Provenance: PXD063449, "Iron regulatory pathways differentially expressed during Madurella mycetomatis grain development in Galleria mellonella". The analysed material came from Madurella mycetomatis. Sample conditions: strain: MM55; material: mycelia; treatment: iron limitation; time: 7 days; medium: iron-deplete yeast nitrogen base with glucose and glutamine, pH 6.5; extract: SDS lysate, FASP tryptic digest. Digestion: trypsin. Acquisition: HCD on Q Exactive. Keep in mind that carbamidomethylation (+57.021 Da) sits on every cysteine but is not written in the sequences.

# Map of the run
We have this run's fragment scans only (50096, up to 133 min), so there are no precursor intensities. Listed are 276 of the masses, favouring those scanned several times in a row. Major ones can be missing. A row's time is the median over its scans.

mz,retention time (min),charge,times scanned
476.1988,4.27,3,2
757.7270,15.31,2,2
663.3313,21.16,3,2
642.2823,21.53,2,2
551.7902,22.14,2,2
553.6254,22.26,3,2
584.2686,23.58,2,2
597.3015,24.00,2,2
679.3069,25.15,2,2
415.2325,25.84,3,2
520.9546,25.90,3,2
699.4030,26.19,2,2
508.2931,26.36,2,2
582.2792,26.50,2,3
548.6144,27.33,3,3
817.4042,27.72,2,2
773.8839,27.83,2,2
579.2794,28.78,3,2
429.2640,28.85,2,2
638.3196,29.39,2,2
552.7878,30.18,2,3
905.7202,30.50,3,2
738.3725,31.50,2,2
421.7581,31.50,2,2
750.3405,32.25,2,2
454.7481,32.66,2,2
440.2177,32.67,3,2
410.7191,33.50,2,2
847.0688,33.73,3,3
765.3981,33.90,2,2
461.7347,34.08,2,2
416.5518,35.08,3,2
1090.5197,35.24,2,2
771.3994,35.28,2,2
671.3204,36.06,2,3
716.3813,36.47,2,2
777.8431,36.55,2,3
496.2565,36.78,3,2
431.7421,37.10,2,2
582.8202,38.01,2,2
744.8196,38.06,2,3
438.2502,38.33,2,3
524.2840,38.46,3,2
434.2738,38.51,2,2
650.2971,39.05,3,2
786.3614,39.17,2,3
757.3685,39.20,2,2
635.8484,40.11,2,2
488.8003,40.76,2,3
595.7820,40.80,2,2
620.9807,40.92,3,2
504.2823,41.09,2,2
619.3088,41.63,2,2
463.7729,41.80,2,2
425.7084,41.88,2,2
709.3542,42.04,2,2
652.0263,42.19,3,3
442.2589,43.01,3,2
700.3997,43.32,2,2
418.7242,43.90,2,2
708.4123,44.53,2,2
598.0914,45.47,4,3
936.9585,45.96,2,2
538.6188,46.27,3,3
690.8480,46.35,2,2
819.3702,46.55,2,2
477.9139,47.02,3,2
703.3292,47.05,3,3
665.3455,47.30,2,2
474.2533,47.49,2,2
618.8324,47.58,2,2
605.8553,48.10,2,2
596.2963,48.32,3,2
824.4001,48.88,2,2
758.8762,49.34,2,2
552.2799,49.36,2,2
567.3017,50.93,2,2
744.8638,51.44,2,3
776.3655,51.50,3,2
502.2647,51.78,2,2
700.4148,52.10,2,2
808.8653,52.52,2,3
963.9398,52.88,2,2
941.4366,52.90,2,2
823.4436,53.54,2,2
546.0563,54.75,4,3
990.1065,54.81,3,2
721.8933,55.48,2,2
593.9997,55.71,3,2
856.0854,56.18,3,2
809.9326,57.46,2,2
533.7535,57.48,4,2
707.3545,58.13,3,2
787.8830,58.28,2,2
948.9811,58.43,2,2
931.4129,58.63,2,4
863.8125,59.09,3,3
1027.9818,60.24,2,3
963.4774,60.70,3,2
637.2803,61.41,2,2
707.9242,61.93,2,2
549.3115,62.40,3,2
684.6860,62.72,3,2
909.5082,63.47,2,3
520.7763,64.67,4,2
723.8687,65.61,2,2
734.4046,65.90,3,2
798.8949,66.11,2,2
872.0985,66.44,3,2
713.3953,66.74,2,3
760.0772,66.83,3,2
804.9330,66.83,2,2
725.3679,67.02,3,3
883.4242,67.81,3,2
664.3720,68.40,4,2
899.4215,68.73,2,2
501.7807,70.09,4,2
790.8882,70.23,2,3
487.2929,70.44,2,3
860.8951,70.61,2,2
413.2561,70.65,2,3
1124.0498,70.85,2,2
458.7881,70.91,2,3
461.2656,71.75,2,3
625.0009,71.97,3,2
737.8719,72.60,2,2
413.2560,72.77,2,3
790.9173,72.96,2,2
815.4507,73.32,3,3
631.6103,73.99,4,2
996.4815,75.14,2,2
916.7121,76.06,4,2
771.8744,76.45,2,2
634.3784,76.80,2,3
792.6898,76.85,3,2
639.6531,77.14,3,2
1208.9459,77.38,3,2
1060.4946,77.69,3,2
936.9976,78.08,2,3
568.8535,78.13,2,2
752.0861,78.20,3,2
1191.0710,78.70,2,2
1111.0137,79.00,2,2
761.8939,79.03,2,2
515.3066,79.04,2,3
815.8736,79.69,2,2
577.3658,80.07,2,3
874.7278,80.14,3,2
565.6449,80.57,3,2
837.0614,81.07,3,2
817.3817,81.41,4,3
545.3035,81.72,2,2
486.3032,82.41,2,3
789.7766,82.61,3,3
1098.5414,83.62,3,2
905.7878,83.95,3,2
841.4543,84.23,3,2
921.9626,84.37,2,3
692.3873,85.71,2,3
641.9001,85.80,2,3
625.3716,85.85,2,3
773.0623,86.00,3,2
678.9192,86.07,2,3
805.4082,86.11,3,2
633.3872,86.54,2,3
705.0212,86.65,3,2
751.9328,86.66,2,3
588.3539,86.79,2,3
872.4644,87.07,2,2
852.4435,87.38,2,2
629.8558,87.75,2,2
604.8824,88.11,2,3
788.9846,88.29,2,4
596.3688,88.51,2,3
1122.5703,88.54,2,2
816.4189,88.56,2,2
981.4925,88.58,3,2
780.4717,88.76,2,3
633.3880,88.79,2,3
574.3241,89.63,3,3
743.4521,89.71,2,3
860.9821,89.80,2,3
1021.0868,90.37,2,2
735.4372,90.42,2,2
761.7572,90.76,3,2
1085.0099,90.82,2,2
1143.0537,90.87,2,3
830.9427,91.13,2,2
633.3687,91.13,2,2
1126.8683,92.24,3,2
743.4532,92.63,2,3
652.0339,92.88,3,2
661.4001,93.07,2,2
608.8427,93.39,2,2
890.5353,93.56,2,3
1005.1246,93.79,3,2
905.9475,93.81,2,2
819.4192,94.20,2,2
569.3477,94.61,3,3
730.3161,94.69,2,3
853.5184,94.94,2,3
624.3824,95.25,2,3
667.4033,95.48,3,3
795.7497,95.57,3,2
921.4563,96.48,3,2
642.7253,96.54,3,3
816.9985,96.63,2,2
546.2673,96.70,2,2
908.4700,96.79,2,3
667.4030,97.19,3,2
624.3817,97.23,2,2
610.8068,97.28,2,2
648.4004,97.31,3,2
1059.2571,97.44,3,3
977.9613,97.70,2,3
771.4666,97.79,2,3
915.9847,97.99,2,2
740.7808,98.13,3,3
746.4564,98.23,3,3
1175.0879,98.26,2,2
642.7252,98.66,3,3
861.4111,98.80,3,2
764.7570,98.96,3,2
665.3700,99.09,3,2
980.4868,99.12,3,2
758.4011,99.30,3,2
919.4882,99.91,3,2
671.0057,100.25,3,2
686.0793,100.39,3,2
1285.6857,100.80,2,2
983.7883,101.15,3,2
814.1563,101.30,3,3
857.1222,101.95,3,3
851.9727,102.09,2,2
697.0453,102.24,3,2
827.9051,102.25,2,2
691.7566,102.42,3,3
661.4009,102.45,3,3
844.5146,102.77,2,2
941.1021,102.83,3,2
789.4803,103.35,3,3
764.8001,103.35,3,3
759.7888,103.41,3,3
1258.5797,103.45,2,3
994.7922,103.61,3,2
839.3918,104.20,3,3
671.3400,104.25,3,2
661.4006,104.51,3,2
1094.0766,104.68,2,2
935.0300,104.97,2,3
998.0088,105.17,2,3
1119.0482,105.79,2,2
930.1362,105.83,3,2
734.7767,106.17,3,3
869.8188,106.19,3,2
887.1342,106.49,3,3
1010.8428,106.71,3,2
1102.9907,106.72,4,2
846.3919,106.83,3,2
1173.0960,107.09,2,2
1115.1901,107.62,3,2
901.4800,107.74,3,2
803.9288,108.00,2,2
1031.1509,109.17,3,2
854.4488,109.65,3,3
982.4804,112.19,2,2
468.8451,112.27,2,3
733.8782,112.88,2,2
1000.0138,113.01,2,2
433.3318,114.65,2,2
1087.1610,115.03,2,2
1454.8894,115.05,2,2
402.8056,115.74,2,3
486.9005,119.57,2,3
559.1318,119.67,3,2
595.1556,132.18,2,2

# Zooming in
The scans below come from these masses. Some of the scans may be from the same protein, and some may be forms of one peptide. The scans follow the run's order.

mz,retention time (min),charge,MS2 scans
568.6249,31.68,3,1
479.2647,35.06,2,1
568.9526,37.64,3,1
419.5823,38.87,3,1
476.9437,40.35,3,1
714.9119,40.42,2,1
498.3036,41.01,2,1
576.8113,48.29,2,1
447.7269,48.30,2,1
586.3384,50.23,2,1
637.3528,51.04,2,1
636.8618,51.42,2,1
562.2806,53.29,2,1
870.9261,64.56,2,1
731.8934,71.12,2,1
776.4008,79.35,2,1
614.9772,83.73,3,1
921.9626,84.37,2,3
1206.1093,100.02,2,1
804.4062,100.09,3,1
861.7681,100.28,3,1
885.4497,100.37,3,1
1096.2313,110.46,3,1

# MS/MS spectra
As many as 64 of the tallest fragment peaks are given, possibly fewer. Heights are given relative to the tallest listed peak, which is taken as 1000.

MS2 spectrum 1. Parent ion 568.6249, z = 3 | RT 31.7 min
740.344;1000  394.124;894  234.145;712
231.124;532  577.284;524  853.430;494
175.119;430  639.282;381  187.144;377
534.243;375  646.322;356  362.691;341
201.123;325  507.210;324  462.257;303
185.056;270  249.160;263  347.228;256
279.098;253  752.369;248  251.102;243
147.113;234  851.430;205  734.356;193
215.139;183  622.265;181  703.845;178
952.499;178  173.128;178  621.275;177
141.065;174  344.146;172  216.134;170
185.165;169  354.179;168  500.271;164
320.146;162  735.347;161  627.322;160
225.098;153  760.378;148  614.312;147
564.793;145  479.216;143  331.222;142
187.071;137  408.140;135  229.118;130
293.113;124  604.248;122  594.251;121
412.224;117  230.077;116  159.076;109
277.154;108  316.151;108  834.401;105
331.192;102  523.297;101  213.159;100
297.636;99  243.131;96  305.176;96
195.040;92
Candidate: DNGKHSLVIYDDLSK
Probability correct: 99%
Peak annotations: 147.11: y1 | 173.13: int SL-CO | 185.17: int LV-CO | 201.12: int SL | 213.16: int LV | 216.13: y2-H2O | 225.10: int HS | 229.12: int DL | 230.08: b2 | 234.15: y2 | 249.16: int IY-CO | 251.10: int YD-CO | 277.15: int IY | 279.10: int YD | 316.15: int DLS | 320.15: b6++ | 344.15: int DDL | 347.23: y3 | 394.12: int YDD | 462.26: y4 | 507.21: int IYDD | 534.24: b5-H2O | 577.28: y5 | 621.28: b6-H2O | 639.28: b6 | 734.36: b7-H2O | 735.35: b7-NH3 | 740.34: y6 | 752.37: b7 | 851.43: b8 | 853.43: y7 | 952.50: y8

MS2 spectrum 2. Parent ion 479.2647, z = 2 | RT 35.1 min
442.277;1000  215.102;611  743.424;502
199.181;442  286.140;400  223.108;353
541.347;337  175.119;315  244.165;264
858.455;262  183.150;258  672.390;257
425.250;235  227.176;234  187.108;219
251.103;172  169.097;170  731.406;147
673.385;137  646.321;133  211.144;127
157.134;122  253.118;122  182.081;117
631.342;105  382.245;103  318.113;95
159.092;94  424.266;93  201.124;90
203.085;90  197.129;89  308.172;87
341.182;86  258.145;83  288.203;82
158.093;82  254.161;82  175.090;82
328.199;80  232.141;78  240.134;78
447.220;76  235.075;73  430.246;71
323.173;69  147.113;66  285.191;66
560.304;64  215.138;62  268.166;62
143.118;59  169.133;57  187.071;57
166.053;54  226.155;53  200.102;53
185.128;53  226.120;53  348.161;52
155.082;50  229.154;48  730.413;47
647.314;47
Candidate: VDAMVPIGR
Probability correct: 99%
Peak annotations: 158.09: y1-NH3 | 169.13: int VP-CO | 175.09: int AM-CO | 175.12: y1 | 183.15: int PI-CO | 187.07: int DA | 187.11: a2 | 197.13: int VP | 203.09: int AM | 211.14: int PI | 215.10: b2 | 232.14: y2 | 258.15: a3 | 268.17: int PIG | 286.14: b3 | 318.11: int DAM | 328.20: y3-NH3 | 424.27: y4-H2O | 425.25: y4-NH3 | 442.28: y4 | 541.35: y5 | 672.39: y6 | 743.42: y7 | 858.46: y8

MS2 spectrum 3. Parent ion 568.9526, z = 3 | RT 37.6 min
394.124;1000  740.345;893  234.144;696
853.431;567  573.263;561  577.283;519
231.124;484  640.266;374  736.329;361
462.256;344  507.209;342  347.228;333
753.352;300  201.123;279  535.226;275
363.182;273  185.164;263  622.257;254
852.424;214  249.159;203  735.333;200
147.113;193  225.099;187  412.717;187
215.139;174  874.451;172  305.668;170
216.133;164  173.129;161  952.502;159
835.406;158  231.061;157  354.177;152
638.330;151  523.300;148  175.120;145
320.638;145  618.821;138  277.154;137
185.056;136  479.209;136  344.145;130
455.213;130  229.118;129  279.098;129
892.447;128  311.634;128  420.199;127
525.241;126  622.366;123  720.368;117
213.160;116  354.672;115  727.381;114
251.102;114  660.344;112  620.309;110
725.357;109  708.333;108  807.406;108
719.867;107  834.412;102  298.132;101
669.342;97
Compared with scan 1, the neutral mass is about 0.98 Da heavier. Shared peaks include that scan's y1, y2, y3, y4, y5, y6, y7 and y8. Moved by the same mass, divided by the ion's charge: scan 1's b2 to 231.06, b6 to 640.27, b6++ to 320.64, b7 to 753.35, b8 to 852.42.
Candidate: DN[+0.9840]GKHSLVIYDDLSK
Probability correct: 98%
Peak annotations: 147.11: y1 | 173.13: int SL-CO | 185.16: int LV-CO | 201.12: int SL | 213.16: int LV | 216.13: y2-H2O | 225.10: int HS | 229.12: int DL | 231.06: b2 | 234.14: y2 | 249.16: int IY-CO | 251.10: int YD-CO | 277.15: int IY | 279.10: int YD | 311.63: b6-H2O++ | 320.64: b6++ | 344.15: int DDL | 347.23: y3 | 394.12: int YDD | 462.26: y4 | 507.21: int IYDD | 535.23: b5-H2O | 577.28: y5 | 622.26: b6-H2O | 640.27: b6 | 725.36: a7 | 736.33: b7-NH3 | 740.35: y6 | 753.35: b7 | 834.41: b8-H2O | 852.42: b8 | 853.43: y7 | 952.50: y8

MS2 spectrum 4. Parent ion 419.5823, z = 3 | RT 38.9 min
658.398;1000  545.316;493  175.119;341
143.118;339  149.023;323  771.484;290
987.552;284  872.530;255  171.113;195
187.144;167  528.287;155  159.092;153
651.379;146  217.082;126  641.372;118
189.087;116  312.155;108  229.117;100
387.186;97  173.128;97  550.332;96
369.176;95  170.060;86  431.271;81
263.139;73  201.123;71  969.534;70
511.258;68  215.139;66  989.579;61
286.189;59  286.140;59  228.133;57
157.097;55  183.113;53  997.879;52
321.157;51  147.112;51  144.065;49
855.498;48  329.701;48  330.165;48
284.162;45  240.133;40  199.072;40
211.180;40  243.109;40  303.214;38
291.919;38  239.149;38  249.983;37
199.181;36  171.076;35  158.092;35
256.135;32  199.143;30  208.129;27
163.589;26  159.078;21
Candidate: VGLDTILNQKR
Probability correct: 99%
Peak annotations: 143.12: int GL-CO | 157.10: b2 | 158.09: y1-NH3 | 171.11: int GL | 175.12: y1 | 187.14: int TI-CO | 189.09: int DT-CO | 199.07: int DT-H2O | 201.12: int LD-CO | 215.14: int TI | 217.08: int DT | 228.13: int LN | 229.12: int LD | 243.11: int NQ | 286.14: int GLD | 286.19: y2-NH3 | 303.21: y2 | 312.16: int LDT-H2O | 329.70: y5++ | 330.17: int LDT | 387.19: int GLDT | 431.27: y3 | 528.29: y4-NH3 | 545.32: y4 | 641.37: y5-NH3 | 658.40: y5 | 771.48: y6 | 855.50: y7-NH3 | 872.53: y7 | 969.53: y8-H2O | 987.55: y8

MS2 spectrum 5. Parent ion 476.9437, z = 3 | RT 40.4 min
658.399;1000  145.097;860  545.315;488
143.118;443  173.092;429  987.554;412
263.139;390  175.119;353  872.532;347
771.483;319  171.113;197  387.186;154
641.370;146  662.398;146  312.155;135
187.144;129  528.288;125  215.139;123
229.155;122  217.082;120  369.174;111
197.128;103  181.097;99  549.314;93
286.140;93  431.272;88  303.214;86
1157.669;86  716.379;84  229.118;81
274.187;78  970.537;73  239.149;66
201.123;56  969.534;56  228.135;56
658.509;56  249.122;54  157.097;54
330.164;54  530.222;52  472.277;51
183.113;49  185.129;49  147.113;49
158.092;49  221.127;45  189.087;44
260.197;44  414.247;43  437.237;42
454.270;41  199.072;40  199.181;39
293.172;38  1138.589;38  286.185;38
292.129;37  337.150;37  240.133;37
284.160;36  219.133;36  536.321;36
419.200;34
Against scan 4, this peptide measures about 172.08 Da heavier. Recurring here: scan 4's y1, y2, y3, y4, y5, y6, y7 and y8.
Candidate: TAVGLDTILNQKR
Probability correct: 99%
Peak annotations: 143.12: int AV-CO | 145.10: a2 | 157.10: int VG | 158.09: y1-NH3 | 171.11: int AV | 173.09: b2 | 175.12: y1 | 187.14: int TI-CO | 189.09: int DT-CO | 197.13: int TI-H2O | 199.07: int DT-H2O | 201.12: int LD-CO | 215.14: int TI | 217.08: int DT | 228.14: int LN | 229.12: int LD | 286.14: int GLD | 286.19: y2-NH3 | 303.21: y2 | 312.16: int LDT-H2O | 330.16: int LDT | 387.19: int GLDT | 414.25: y3-NH3 | 431.27: y3 | 528.29: y4-NH3 | 545.32: y4 | 641.37: y5-NH3 | 658.40: y5 | 771.48: y6 | 872.53: y7 | 970.54: y8-NH3 | 987.55: y8 | 1157.67: y10

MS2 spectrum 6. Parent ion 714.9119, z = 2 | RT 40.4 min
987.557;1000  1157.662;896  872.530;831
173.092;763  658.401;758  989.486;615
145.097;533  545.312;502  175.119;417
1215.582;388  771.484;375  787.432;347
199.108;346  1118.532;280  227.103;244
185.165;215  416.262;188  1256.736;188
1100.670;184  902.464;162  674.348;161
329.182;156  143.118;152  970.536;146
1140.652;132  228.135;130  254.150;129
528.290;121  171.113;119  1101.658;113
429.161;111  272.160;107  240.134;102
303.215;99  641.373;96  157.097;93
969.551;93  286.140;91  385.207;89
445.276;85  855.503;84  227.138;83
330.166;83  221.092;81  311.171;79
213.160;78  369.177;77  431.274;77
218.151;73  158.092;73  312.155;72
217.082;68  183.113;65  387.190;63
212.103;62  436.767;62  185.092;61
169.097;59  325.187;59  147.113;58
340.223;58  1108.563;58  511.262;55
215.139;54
Same neutral mass as scan 5, at another charge and at about the same time. Recurring here: scan 5's y2, y3, y4, y5, y6, y7, y8 and y10.
Candidate: TAVGLDTILNQKR
Probability correct: 99%
Peak annotations: 143.12: int AV-CO | 145.10: a2 | 157.10: int VG | 158.09: y1-NH3 | 171.11: int AV | 173.09: b2 | 175.12: y1 | 215.14: int TI | 217.08: int DT | 228.14: int LN | 254.15: b3-H2O | 272.16: b3 | 286.14: int GLD | 303.22: y2 | 311.17: b4-H2O | 312.16: int LDT-H2O | 329.18: b4 | 330.17: int LDT | 385.21: int VGLD | 387.19: int GLDT | 431.27: y3 | 436.77: y7++ | 528.29: y4-NH3 | 545.31: y4 | 641.37: y5-NH3 | 658.40: y5 | 771.48: y6 | 855.50: y7-NH3 | 872.53: y7 | 969.55: y8-H2O | 970.54: y8-NH3 | 987.56: y8 | 1157.66: y10 | 1256.74: y11

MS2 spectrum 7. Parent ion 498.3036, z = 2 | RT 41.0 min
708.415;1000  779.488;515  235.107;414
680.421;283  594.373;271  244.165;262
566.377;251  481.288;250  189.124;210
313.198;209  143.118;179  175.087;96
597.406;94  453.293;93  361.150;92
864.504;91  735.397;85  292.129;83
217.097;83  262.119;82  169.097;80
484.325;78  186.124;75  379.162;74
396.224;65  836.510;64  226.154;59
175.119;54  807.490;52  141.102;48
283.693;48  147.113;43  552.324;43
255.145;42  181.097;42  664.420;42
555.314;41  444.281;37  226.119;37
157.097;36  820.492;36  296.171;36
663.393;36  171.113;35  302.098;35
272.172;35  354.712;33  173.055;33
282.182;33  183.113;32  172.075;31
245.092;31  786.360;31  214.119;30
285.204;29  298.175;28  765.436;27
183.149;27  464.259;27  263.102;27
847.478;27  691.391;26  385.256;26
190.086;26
Candidate: GVRPAINVGL
Probability correct: 99%
Peak annotations: 157.10: b2 | 171.11: y2-H2O | 189.12: y2 | 282.18: int PAI | 285.20: a3 | 296.17: b3-NH3 | 313.20: b3 | 354.71: b7++ | 396.22: int PAIN | 453.29: a5 | 464.26: b5-NH3 | 481.29: b5 | 566.38: a6 | 594.37: b6 | 680.42: a7 | 691.39: b7-NH3 | 708.42: b7 | 779.49: a8 | 807.49: b8 | 836.51: a9 | 847.48: b9-NH3 | 864.50: b9

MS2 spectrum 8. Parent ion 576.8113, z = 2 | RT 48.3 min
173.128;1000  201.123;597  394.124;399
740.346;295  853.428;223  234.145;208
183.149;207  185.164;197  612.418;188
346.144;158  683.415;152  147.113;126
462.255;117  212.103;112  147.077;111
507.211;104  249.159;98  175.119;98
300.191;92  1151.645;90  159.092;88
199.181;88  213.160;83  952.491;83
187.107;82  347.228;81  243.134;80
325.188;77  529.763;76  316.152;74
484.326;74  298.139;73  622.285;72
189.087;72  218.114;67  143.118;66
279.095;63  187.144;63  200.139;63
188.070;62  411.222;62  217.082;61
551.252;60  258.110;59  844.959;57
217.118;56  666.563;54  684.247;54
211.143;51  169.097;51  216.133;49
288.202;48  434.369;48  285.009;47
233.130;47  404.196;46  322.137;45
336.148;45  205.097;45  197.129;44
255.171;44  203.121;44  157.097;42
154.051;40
Relative to scan 1, this peptide measures about 551.24 Da lighter. The peaks in common include scan 1's y1, y2, y3, y4, y6, y7 and y8. Moved by the same mass: that scan's b7 to 201.12 (b2 here), b8 to 300.19 (b3 here).
Candidate: SLVIYDDLSK
Probability correct: 99%
Peak annotations: 147.11: y1 | 173.13: a2 | 185.16: int LV-CO | 201.12: b2 | 213.16: int LV | 216.13: y2-H2O | 217.12: y2-NH3 | 234.15: y2 | 279.10: int YD | 298.14: int DLS-H2O | 300.19: b3 | 316.15: int DLS | 347.23: y3 | 394.12: int YDD | 462.26: y4 | 507.21: int IYDD | 740.35: y6 | 853.43: y7 | 952.49: y8

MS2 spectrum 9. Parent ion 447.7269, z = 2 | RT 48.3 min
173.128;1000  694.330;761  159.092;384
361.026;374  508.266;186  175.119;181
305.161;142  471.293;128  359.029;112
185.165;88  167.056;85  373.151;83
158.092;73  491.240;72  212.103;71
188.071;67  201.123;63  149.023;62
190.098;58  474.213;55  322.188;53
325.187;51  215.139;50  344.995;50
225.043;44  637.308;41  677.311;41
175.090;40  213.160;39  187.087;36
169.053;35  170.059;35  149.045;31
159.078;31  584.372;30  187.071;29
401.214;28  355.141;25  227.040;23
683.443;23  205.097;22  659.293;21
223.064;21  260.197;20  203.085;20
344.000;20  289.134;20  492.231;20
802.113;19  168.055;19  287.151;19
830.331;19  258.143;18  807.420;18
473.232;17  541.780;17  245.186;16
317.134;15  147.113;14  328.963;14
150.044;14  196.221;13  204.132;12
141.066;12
Candidate: SIGEWFR
Probability correct: 99%
Peak annotations: 158.09: y1-NH3 | 159.09: W immonium | 173.13: a2 | 175.12: y1 | 187.07: int GE | 201.12: b2 | 258.14: b3 | 305.16: y2-NH3 | 322.19: y2 | 355.14: int GEW-H2O | 373.15: int GEW | 491.24: y3-NH3 | 508.27: y3 | 637.31: y4 | 677.31: y5-NH3 | 694.33: y5 | 807.42: y6

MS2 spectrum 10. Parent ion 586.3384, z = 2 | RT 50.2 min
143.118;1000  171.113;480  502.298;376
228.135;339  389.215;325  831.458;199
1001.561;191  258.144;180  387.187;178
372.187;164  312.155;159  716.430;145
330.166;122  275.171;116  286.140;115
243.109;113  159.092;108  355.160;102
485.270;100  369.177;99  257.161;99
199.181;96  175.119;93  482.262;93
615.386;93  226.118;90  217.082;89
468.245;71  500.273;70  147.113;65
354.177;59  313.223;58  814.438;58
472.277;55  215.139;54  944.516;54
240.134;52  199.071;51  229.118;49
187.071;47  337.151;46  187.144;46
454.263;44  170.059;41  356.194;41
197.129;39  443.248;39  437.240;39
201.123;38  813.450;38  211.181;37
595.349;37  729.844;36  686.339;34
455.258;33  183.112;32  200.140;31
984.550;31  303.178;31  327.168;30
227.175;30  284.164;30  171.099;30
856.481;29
Candidate: AVGLDTILNQK
Probability correct: 99%
Peak annotations: 143.12: a2 | 147.11: y1 | 171.11: b2 | 187.14: int TI-CO | 197.13: int TI-H2O | 199.07: int DT-H2O | 199.18: int IL-CO | 200.14: a3 | 201.12: int LD-CO | 215.14: int TI | 217.08: int DT | 227.18: int IL | 228.14: b3 | 229.12: int LD | 243.11: int NQ | 257.16: y2-H2O | 258.14: y2-NH3 | 275.17: y2 | 286.14: int GLD | 312.16: int LDT-H2O | 330.17: int LDT | 356.19: int LNQ | 372.19: y3-NH3 | 387.19: int GLDT | 389.22: y3 | 443.25: int LDTI | 485.27: y4-NH3 | 502.30: y4 | 615.39: y5 | 716.43: y6 | 813.45: y7-H2O | 814.44: y7-NH3 | 831.46: y7 | 1001.56: y9

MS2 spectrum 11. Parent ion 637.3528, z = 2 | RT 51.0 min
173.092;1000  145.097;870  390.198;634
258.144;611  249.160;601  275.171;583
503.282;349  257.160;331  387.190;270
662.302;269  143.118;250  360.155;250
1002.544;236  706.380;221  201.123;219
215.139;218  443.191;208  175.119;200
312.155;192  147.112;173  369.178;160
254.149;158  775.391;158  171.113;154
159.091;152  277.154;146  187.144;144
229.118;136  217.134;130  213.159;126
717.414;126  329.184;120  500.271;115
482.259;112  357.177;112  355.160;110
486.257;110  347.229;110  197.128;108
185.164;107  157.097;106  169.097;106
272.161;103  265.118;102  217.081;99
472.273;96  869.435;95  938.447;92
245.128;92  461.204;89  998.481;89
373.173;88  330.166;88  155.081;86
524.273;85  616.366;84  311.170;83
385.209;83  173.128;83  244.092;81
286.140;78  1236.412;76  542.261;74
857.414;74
Compared with scan 10, this peptide measures about 102.03 Da heavier. The peaks in common include that scan's y1 and y2. Moved by the same mass: that scan's y5 to 717.41 (y6 here).
Candidate: TAVGLDTILN[+0.9840]QK
Probability correct: 99%
Peak annotations: 143.12: int AV-CO | 145.10: a2 | 147.11: y1 | 155.08: b2-H2O | 157.10: int VG | 171.11: int AV | 173.09: b2 | 187.14: int TI-CO | 197.13: int TI-H2O | 201.12: int LD-CO | 215.14: int TI | 217.08: int DT | 229.12: int LD | 244.09: int N[+0.9840]Q | 254.15: b3-H2O | 257.16: y2-H2O | 258.14: y2-NH3 | 272.16: b3 | 275.17: y2 | 286.14: int GLD | 311.17: b4-H2O | 312.16: int LDT-H2O | 329.18: b4 | 330.17: int LDT | 357.18: int LN[+0.9840]Q | 373.17: y3-NH3 | 385.21: int VGLD | 387.19: int GLDT | 390.20: y3 | 486.26: y4-NH3 | 503.28: y4 | 616.37: y5 | 717.41: y6 | 1002.54: y9

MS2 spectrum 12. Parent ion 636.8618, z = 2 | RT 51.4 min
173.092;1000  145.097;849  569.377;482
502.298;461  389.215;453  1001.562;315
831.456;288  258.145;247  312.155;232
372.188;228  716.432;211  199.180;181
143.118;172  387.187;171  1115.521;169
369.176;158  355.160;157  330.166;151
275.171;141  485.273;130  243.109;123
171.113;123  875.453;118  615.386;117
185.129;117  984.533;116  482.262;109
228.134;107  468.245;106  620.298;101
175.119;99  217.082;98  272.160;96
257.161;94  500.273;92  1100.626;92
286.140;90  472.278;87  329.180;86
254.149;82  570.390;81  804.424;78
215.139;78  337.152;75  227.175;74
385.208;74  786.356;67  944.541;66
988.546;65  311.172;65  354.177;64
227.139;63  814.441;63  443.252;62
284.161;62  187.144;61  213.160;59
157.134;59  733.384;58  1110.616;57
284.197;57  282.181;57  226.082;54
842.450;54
Relative to scan 11, this peptide measures about 0.98 Da lighter. The peaks in common include that scan's b2, b3, b4 and y2. Moved by the same mass: that scan's y3 to 389.22, y4 to 502.30, y5 to 615.39, y6 to 716.43, y9 to 1001.56.
Candidate: TAVGLDTILNQK
Probability correct: 99%
Peak annotations: 143.12: int AV-CO | 145.10: a2 | 171.11: int AV | 173.09: b2 | 187.14: int TI-CO | 199.18: int IL-CO | 215.14: int TI | 217.08: int DT | 227.18: int IL | 228.13: int LN | 243.11: int NQ | 254.15: b3-H2O | 257.16: y2-H2O | 258.15: y2-NH3 | 272.16: b3 | 275.17: y2 | 286.14: int GLD | 311.17: b4-H2O | 312.16: int LDT-H2O | 329.18: b4 | 330.17: int LDT | 372.19: y3-NH3 | 385.21: int VGLD | 387.19: int GLDT | 389.22: y3 | 443.25: int LDTI | 485.27: y4-NH3 | 502.30: y4 | 615.39: y5 | 716.43: y6 | 831.46: y7 | 944.54: y8 | 984.53: y9-NH3 | 1001.56: y9 | 1100.63: y10

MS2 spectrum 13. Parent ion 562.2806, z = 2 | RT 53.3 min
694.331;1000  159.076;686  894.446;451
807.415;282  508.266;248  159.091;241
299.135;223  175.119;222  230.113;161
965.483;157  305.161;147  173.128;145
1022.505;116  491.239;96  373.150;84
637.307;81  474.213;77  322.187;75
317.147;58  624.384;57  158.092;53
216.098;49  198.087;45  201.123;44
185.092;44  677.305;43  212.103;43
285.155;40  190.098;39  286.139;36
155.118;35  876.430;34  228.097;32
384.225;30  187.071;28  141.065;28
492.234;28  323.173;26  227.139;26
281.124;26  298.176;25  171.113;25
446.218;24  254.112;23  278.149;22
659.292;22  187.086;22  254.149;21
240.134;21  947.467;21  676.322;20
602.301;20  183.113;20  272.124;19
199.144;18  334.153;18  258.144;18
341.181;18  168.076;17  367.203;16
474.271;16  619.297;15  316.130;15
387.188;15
Relative to scan 9, the neutral mass is about 229.11 Da heavier. Recurring here: scan 9's y1, y2, y3, y4, y5 and y6.
Candidate: TGASIGEWFR
Probability correct: 99%
Peak annotations: 141.07: b2-H2O | 158.09: y1-NH3 | 159.08: b2 | 159.09: W immonium | 171.11: int IG | 173.13: int SI-CO | 175.12: y1 | 183.11: int SI-H2O | 187.07: int GE | 198.09: int GAS-H2O | 201.12: int SI | 212.10: b3-H2O | 216.10: int GAS | 230.11: b3 | 240.13: int SIG-H2O | 258.14: int SIG | 299.14: b4-H2O | 305.16: y2-NH3 | 316.13: int EW | 317.15: b4 | 322.19: y2 | 334.15: int WF | 373.15: int GEW | 387.19: int SIGE | 491.24: y3-NH3 | 508.27: y3 | 619.30: y4-H2O | 637.31: y4 | 676.32: y5-H2O | 677.31: y5-NH3 | 694.33: y5 | 807.42: y6 | 876.43: y7-H2O | 894.45: y7 | 947.47: y8-H2O | 965.48: y8 | 1022.51: y9

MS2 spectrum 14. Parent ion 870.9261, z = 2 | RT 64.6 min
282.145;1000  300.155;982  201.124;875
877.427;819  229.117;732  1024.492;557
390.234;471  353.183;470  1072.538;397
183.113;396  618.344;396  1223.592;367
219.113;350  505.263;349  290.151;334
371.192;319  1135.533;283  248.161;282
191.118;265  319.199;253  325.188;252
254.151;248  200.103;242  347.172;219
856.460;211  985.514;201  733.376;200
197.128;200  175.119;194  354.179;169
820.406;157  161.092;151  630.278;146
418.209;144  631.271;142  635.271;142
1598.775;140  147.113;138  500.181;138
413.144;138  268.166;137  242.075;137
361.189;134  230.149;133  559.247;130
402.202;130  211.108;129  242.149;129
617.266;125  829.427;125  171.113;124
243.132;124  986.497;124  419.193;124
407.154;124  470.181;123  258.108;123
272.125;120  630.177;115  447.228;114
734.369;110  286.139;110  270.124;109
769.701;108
Candidate: EVAAFAQFGSDLDAATK
Probability correct: 99%
Peak annotations: 147.11: y1 | 171.11: int VA | 191.12: int AF-CO | 200.10: int AQ | 201.12: a2 | 211.11: b2-H2O | 219.11: int AF | 229.12: b2 | 230.15: y2-H2O | 242.15: int VAA | 248.16: y2 | 258.11: int DAA | 282.15: b3-H2O | 290.15: int AAF | 300.16: b3 | 319.20: y3 | 347.17: int FAQ | 353.18: b4-H2O | 361.19: int AAFA | 371.19: b4 | 390.23: y4 | 407.15: int FGSD | 418.21: int AFAQ | 505.26: y5 | 618.34: y6 | 733.38: y7 | 820.41: y8 | 877.43: y9 | 1024.49: y10 | 1135.53: y11-NH3 | 1223.59: y12

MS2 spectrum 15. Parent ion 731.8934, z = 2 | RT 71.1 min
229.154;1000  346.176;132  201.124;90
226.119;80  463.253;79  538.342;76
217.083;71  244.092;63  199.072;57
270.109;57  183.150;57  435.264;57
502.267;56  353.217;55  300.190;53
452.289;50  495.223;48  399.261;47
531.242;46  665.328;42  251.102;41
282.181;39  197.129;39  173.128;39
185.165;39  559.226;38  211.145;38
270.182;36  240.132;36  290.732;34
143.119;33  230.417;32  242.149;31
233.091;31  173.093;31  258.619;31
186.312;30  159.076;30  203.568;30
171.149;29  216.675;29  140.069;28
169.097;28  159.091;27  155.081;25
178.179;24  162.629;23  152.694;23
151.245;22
Candidate: YSIVVAATASEAAPL
Probability correct: 80%
Peak annotations: 155.08: int AT-H2O | 159.08: int AS | 169.10: int AP | 173.09: int AT | 173.13: int SI-CO | 199.07: int SE-H2O | 201.12: int SI | 211.15: y2-H2O | 217.08: int SE | 229.15: y2 | 233.09: b2-H2O | 240.13: int AAP | 242.15: int VAA | 251.10: b2 | 270.18: int VVA | 282.18: y3-H2O | 300.19: y3 | 346.18: b3-H2O | 353.22: y4-H2O | 399.26: int SIVV | 463.25: b4

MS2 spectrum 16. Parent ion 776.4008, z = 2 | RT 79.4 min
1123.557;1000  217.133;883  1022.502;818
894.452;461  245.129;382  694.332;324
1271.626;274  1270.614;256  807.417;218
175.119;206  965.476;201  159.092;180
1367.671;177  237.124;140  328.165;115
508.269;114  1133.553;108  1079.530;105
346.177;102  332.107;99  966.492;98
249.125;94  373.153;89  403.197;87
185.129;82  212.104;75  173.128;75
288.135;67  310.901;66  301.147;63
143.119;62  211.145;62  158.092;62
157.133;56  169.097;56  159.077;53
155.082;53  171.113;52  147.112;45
Compared with scan 13, the neutral mass is about 428.24 Da heavier. Recurring here: scan 13's y1, y3, y5, y6, y7, y8 and y9.
Candidate: IAPFTGASIGEWFR
Probability correct: 99%
Peak annotations: 143.12: int IG-CO | 157.13: a2 | 158.09: y1-NH3 | 159.08: int TG | 159.09: W immonium | 169.10: int AP | 171.11: int IG | 175.12: y1 | 185.13: b2 | 217.13: int PF-CO | 245.13: int PF | 249.13: int FT | 328.17: int PFT-H2O | 346.18: int PFT | 373.15: int GEW | 403.20: int PFTG | 508.27: y3 | 694.33: y5 | 807.42: y6 | 894.45: y7 | 965.48: y8 | 1022.50: y9 | 1123.56: y10 | 1270.61: y11 | 1271.63: y11 M+1 | 1367.67: y12

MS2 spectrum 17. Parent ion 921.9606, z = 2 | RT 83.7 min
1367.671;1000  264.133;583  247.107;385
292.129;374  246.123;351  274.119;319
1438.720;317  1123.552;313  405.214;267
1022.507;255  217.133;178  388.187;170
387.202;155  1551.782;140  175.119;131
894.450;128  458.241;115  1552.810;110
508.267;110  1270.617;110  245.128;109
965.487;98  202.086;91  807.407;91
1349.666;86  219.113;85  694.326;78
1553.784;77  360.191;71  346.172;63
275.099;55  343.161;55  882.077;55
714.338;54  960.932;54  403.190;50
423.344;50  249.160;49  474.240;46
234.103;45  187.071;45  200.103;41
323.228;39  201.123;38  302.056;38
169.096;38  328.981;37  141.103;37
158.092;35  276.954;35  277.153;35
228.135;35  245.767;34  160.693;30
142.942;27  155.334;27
Against scan 16, this peptide measures about 291.12 Da heavier. The peaks in common include scan 16's y5, y6, y7, y8, y9, y10, y11 and y12.
Candidate: QYIAPFTGASIGEWFR
Probability correct: 99%
Peak annotations: 141.10: int AP-CO | 158.09: y1-NH3 | 169.10: int AP | 175.12: y1 | 187.07: int GE | 201.12: int SI | 217.13: int PF-CO | 245.13: int PF | 249.16: int YI-CO | 264.13: a2 | 274.12: b2-H2O | 275.10: b2-NH3 | 277.15: int YI | 292.13: b2 | 387.20: b3-H2O | 388.19: b3-NH3 | 405.21: b3 | 458.24: b4-H2O | 474.24: y8-H2O++ | 508.27: y3 | 694.33: y5 | 807.41: y6 | 894.45: y7 | 965.49: y8 | 1022.51: y9 | 1123.55: y10 | 1270.62: y11 | 1349.67: y12-H2O | 1367.67: y12 | 1438.72: y13 | 1551.78: y14

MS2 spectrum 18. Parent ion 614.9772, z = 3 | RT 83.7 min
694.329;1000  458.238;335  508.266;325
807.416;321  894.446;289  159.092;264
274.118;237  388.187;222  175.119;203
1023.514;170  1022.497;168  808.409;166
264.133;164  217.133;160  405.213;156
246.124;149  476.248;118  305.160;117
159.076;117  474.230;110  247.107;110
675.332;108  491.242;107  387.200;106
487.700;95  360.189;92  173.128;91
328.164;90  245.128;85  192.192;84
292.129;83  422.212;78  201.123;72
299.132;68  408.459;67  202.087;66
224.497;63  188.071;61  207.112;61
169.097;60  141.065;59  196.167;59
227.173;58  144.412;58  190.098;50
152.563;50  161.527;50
The same neutral mass as scan 17, at another charge and at about the same time. The peaks in common include that scan's b2, b3, y1, y3, y5, y6, y7 and y9.
Candidate: QYIAPFTGASIGEWFR
Probability correct: 99%
Peak annotations: 141.07: int TG-H2O | 159.08: int TG | 159.09: W immonium | 169.10: int AP | 173.13: int SI-CO | 175.12: y1 | 201.12: int SI | 217.13: int PF-CO | 245.13: int PF | 246.12: y3-NH3++ | 264.13: a2 | 274.12: b2-H2O | 292.13: b2 | 305.16: y2-NH3 | 387.20: b3-H2O | 388.19: b3-NH3 | 405.21: b3 | 458.24: b4-H2O | 476.25: b4 | 491.24: y3-NH3 | 508.27: y3 | 675.33: y12-H2O++ | 694.33: y5 | 807.42: y6 | 894.45: y7 | 1022.50: y9

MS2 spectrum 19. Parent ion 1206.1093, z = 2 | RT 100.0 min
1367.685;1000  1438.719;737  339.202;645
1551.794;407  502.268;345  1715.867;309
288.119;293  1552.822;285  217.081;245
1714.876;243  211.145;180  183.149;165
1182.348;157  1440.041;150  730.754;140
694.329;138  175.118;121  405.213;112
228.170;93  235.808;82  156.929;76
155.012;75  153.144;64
Relative to scan 17, this peptide measures about 568.30 Da heavier. The peaks in common include scan 17's y1, y5, y12, y13 and y14.
Candidate: SEAAPLQYIAPFTGASIGEWFR
Probability correct: 90%
Peak annotations: 175.12: y1 | 183.15: int PL-CO | 211.15: int PL | 217.08: b2 | 288.12: b3 | 339.20: int PLQ | 405.21: int LQY | 502.27: int PLQY | 694.33: y5 | 1367.69: y12 | 1438.72: y13 | 1551.79: y14 | 1714.88: y15 | 1715.87: y15 M+1

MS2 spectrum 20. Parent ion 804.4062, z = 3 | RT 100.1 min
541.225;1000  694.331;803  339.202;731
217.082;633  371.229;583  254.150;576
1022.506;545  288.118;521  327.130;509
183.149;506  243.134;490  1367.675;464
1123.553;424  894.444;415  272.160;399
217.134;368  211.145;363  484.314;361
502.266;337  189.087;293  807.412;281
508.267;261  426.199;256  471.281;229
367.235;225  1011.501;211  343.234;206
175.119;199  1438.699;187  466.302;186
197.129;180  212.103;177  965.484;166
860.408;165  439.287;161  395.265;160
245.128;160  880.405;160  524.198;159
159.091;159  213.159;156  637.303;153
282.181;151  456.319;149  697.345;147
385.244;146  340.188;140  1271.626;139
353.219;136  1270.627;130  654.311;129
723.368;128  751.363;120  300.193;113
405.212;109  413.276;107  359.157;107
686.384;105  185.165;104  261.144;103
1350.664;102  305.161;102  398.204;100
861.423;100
The same neutral mass as scan 19, at another charge and at about the same time. Recurring here: scan 19's b2, b3, y1, y5, y12 and y13.
Candidate: SEAAPLQYIAPFTGASIGEWFR
Probability correct: 99%
Peak annotations: 159.09: W immonium | 175.12: y1 | 189.09: a2 | 217.08: b2 | 254.15: int ASI-H2O | 272.16: int ASI | 282.18: int APL | 288.12: b3 | 305.16: y2-NH3 | 339.20: int PLQ | 353.22: int AAPL | 359.16: b4 | 405.21: int LQY | 502.27: int PLQY | 508.27: y3 | 637.30: y4 | 686.38: int PLQYIA | 694.33: y5 | 697.35: b7 | 807.41: y6 | 860.41: b8 | 894.44: y7 | 965.48: y8 | 1022.51: y9 | 1123.55: y10 | 1270.63: y11 | 1271.63: b12-NH3 | 1350.66: y12-NH3 | 1367.68: y12 | 1438.70: y13

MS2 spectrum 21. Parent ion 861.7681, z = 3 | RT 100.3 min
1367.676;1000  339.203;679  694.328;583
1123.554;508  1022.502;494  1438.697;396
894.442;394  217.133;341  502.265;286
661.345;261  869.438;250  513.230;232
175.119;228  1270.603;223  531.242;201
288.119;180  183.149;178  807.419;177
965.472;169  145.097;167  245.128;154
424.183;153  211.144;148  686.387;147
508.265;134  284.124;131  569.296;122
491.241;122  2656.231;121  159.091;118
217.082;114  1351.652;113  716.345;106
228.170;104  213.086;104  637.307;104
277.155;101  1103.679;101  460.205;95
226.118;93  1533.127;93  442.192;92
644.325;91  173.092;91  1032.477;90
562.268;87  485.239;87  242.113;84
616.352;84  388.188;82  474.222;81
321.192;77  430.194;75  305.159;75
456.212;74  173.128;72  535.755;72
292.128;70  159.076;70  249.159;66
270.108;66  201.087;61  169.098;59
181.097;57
Compared with scan 19, the neutral mass is about 172.08 Da heavier. Recurring here: that scan's y1, y5, y12 and y13. Shifted by that mass: scan 19's b3 to 460.21 (b5 here).
Candidate: TASEAAPLQYIAPFTGASIGEWFR
Probability correct: 99%
Peak annotations: 145.10: a2 | 159.08: int AS | 159.09: W immonium | 169.10: int AP | 173.09: b2 | 175.12: y1 | 183.15: int PL-CO | 201.09: int EA | 211.14: int PL | 217.08: int SE | 217.13: int PF-CO | 242.11: b3-H2O | 245.13: int PF | 249.16: int YI-CO | 270.11: int ASE-H2O | 277.16: int YI | 288.12: int ASE | 292.13: int QY | 305.16: y2-NH3 | 339.20: int PLQ | 442.19: b5-H2O | 460.21: b5 | 491.24: y3-NH3 | 502.27: int PLQY | 508.27: y3 | 513.23: b6-H2O | 531.24: b6 | 637.31: y4 | 686.39: int PLQYIA | 694.33: y5 | 807.42: y6 | 869.44: b9 | 894.44: y7 | 965.47: y8 | 1022.50: y9 | 1123.55: y10 | 1270.60: y11 | 1367.68: y12 | 1438.70: y13

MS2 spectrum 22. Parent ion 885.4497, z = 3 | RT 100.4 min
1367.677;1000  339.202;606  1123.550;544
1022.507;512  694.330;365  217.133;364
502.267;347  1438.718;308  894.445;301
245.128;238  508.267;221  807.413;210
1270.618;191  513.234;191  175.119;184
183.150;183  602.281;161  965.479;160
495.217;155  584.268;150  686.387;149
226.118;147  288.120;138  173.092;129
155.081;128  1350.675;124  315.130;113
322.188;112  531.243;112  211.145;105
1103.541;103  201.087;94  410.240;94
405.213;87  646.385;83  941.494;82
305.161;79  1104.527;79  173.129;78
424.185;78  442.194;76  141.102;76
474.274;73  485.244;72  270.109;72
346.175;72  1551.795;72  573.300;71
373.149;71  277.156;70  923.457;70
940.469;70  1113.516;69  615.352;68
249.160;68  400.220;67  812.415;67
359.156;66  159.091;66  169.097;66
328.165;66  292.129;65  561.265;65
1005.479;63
Against scan 21, the neutral mass is about 71.04 Da heavier. The peaks in common include that scan's y6, y7, y8, y9, y10, y11, y12 and y13. Moved by the same mass: that scan's b5 to 531.24 (b6 here), b6 to 602.28 (b7 here), b9 to 940.47 (b10 here).
Candidate: ATASEAAPLQYIAPFTGASIGEWFR
Probability correct: 99%
Peak annotations: 141.10: int AP-CO | 155.08: b2-H2O | 159.09: W immonium | 169.10: int AP | 173.09: b2 | 175.12: y1 | 183.15: int PL-CO | 201.09: int EA | 211.15: int PL | 217.13: int PF-CO | 226.12: b3-H2O | 245.13: int PF | 249.16: int YI-CO | 270.11: int ASE-H2O | 277.16: int YI | 288.12: int ASE | 292.13: int QY | 305.16: y2-NH3 | 322.19: y2 | 328.17: int PFT-H2O | 339.20: int PLQ | 346.18: int PFT | 359.16: int ASEA | 373.15: int GEW | 405.21: int LQY | 410.24: int APLQ | 442.19: b5-H2O | 502.27: int PLQY | 508.27: y3 | 513.23: b6-H2O | 531.24: b6 | 561.27: int PFTGAS | 584.27: b7-H2O | 602.28: b7 | 615.35: int PLQYI | 686.39: int PLQYIA | 694.33: y5 | 807.41: y6 | 812.42: b9 | 894.45: y7 | 923.46: b10-NH3 | 940.47: b10 | 965.48: y8 | 1005.48: y9-NH3 | 1022.51: y9 | 1103.54: b11 | 1123.55: y10 | 1270.62: y11 | 1367.68: y12 | 1438.72: y13 | 1551.80: y14

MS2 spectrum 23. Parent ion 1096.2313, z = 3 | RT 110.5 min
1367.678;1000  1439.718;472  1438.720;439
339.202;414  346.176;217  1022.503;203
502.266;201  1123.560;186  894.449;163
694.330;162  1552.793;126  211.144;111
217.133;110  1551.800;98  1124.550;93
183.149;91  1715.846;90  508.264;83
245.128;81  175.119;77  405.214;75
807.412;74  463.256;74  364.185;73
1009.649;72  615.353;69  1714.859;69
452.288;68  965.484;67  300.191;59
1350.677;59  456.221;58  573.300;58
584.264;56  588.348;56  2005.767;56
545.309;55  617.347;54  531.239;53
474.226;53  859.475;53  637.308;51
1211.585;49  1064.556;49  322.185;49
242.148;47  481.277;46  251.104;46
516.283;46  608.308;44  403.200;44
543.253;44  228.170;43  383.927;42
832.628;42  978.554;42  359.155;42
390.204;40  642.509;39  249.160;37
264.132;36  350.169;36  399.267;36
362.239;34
Compared with scan 22, this peptide measures about 632.34 Da heavier. Recurring here: scan 22's y6, y7, y8, y9, y10, y12, y13 and y14.
Candidate: YSIVVAATASEAAPLQYIAPFTGASIGEWFR
Probability correct: 99%
Peak annotations: 175.12: y1 | 183.15: int PL-CO | 211.14: int PL | 217.13: int PF-CO | 242.15: int LQ | 245.13: int PF | 251.10: b2 | 300.19: int SIV | 322.19: y2 | 339.20: int PLQ | 346.18: b3-H2O | 359.16: int ASEA | 364.19: b3 | 403.20: int PFTG | 405.21: int LQY | 463.26: b4 | 502.27: int PLQY | 508.26: y3 | 615.35: b6-H2O | 637.31: y4 | 694.33: y5 | 807.41: y6 | 894.45: y7 | 965.48: y8 | 1022.50: y9 | 1123.56: y10 | 1367.68: y12 | 1438.72: y13 | 1439.72: y13 M+1 | 1551.80: y14 | 1552.79: y14 M+1 | 1714.86: y15

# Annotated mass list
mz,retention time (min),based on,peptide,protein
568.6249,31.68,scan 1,DNGKHSLVIYDDLSK,ATP synthase subunit alpha (A0A175VRU2)
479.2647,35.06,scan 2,VDAMVPIGR,ATP synthase subunit alpha (A0A175VRU2)
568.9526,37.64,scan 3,DN[+0.9840]GKHSLVIYDDLSK,ATP synthase subunit alpha (A0A175VRU2)
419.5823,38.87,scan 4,VGLDTILNQKR,ATP synthase subunit alpha (A0A175VRU2)
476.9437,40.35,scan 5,TAVGLDTILNQKR,ATP synthase subunit alpha (A0A175VRU2)
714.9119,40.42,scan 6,TAVGLDTILNQKR,ATP synthase subunit alpha (A0A175VRU2)
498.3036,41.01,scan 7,GVRPAINVGL,ATP synthase subunit alpha (A0A175VRU2)
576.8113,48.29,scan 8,SLVIYDDLSK,ATP synthase subunit alpha (A0A175VRU2)
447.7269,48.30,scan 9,SIGEWFR,ATP synthase subunit alpha (A0A175VRU2)
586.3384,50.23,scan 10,AVGLDTILNQK,ATP synthase subunit alpha (A0A175VRU2)
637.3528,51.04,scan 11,TAVGLDTILN[+0.9840]QK,ATP synthase subunit alpha (A0A175VRU2)
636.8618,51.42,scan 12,TAVGLDTILNQK,ATP synthase subunit alpha (A0A175VRU2)
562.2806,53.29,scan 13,TGASIGEWFR,ATP synthase subunit alpha (A0A175VRU2)
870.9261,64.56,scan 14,EVAAFAQFGSDLDAATK,ATP synthase subunit alpha (A0A175VRU2)
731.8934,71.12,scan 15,YSIVVAATASEAAPL (uncertain),"ATP synthase subunit alpha (A0A175VRU2), if the peptide is right"
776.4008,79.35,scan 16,IAPFTGASIGEWFR,ATP synthase subunit alpha (A0A175VRU2)
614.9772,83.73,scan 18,QYIAPFTGASIGEWFR,ATP synthase subunit alpha (A0A175VRU2)
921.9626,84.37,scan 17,QYIAPFTGASIGEWFR,ATP synthase subunit alpha (A0A175VRU2)
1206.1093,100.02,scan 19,SEAAPLQYIAPFTGASIGEWFR,ATP synthase subunit alpha (A0A175VRU2)
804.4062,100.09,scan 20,SEAAPLQYIAPFTGASIGEWFR,ATP synthase subunit alpha (A0A175VRU2)
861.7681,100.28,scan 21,TASEAAPLQYIAPFTGASIGEWFR,ATP synthase subunit alpha (A0A175VRU2)
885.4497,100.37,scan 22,ATASEAAPLQYIAPFTGASIGEWFR,ATP synthase subunit alpha (A0A175VRU2)
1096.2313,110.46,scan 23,YSIVVAATASEAAPLQYIAPFTGASIGEWFR,ATP synthase subunit alpha (A0A175VRU2)

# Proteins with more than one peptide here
- Scans 1, 2, 3, 4, 5, 6, 7, 8, 9, 10, 11, 12, 13, 14, 16, 17, 18, 19, 20, 21, 22 and 23: 17 peptides of ATP synthase subunit alpha (MMYC01_208904, A0A175VRU2). These scans cover residues 195-203, 218-230, 270-315, 402-411 and 441-457 of its 552 residues. Scan 15 may belong here too.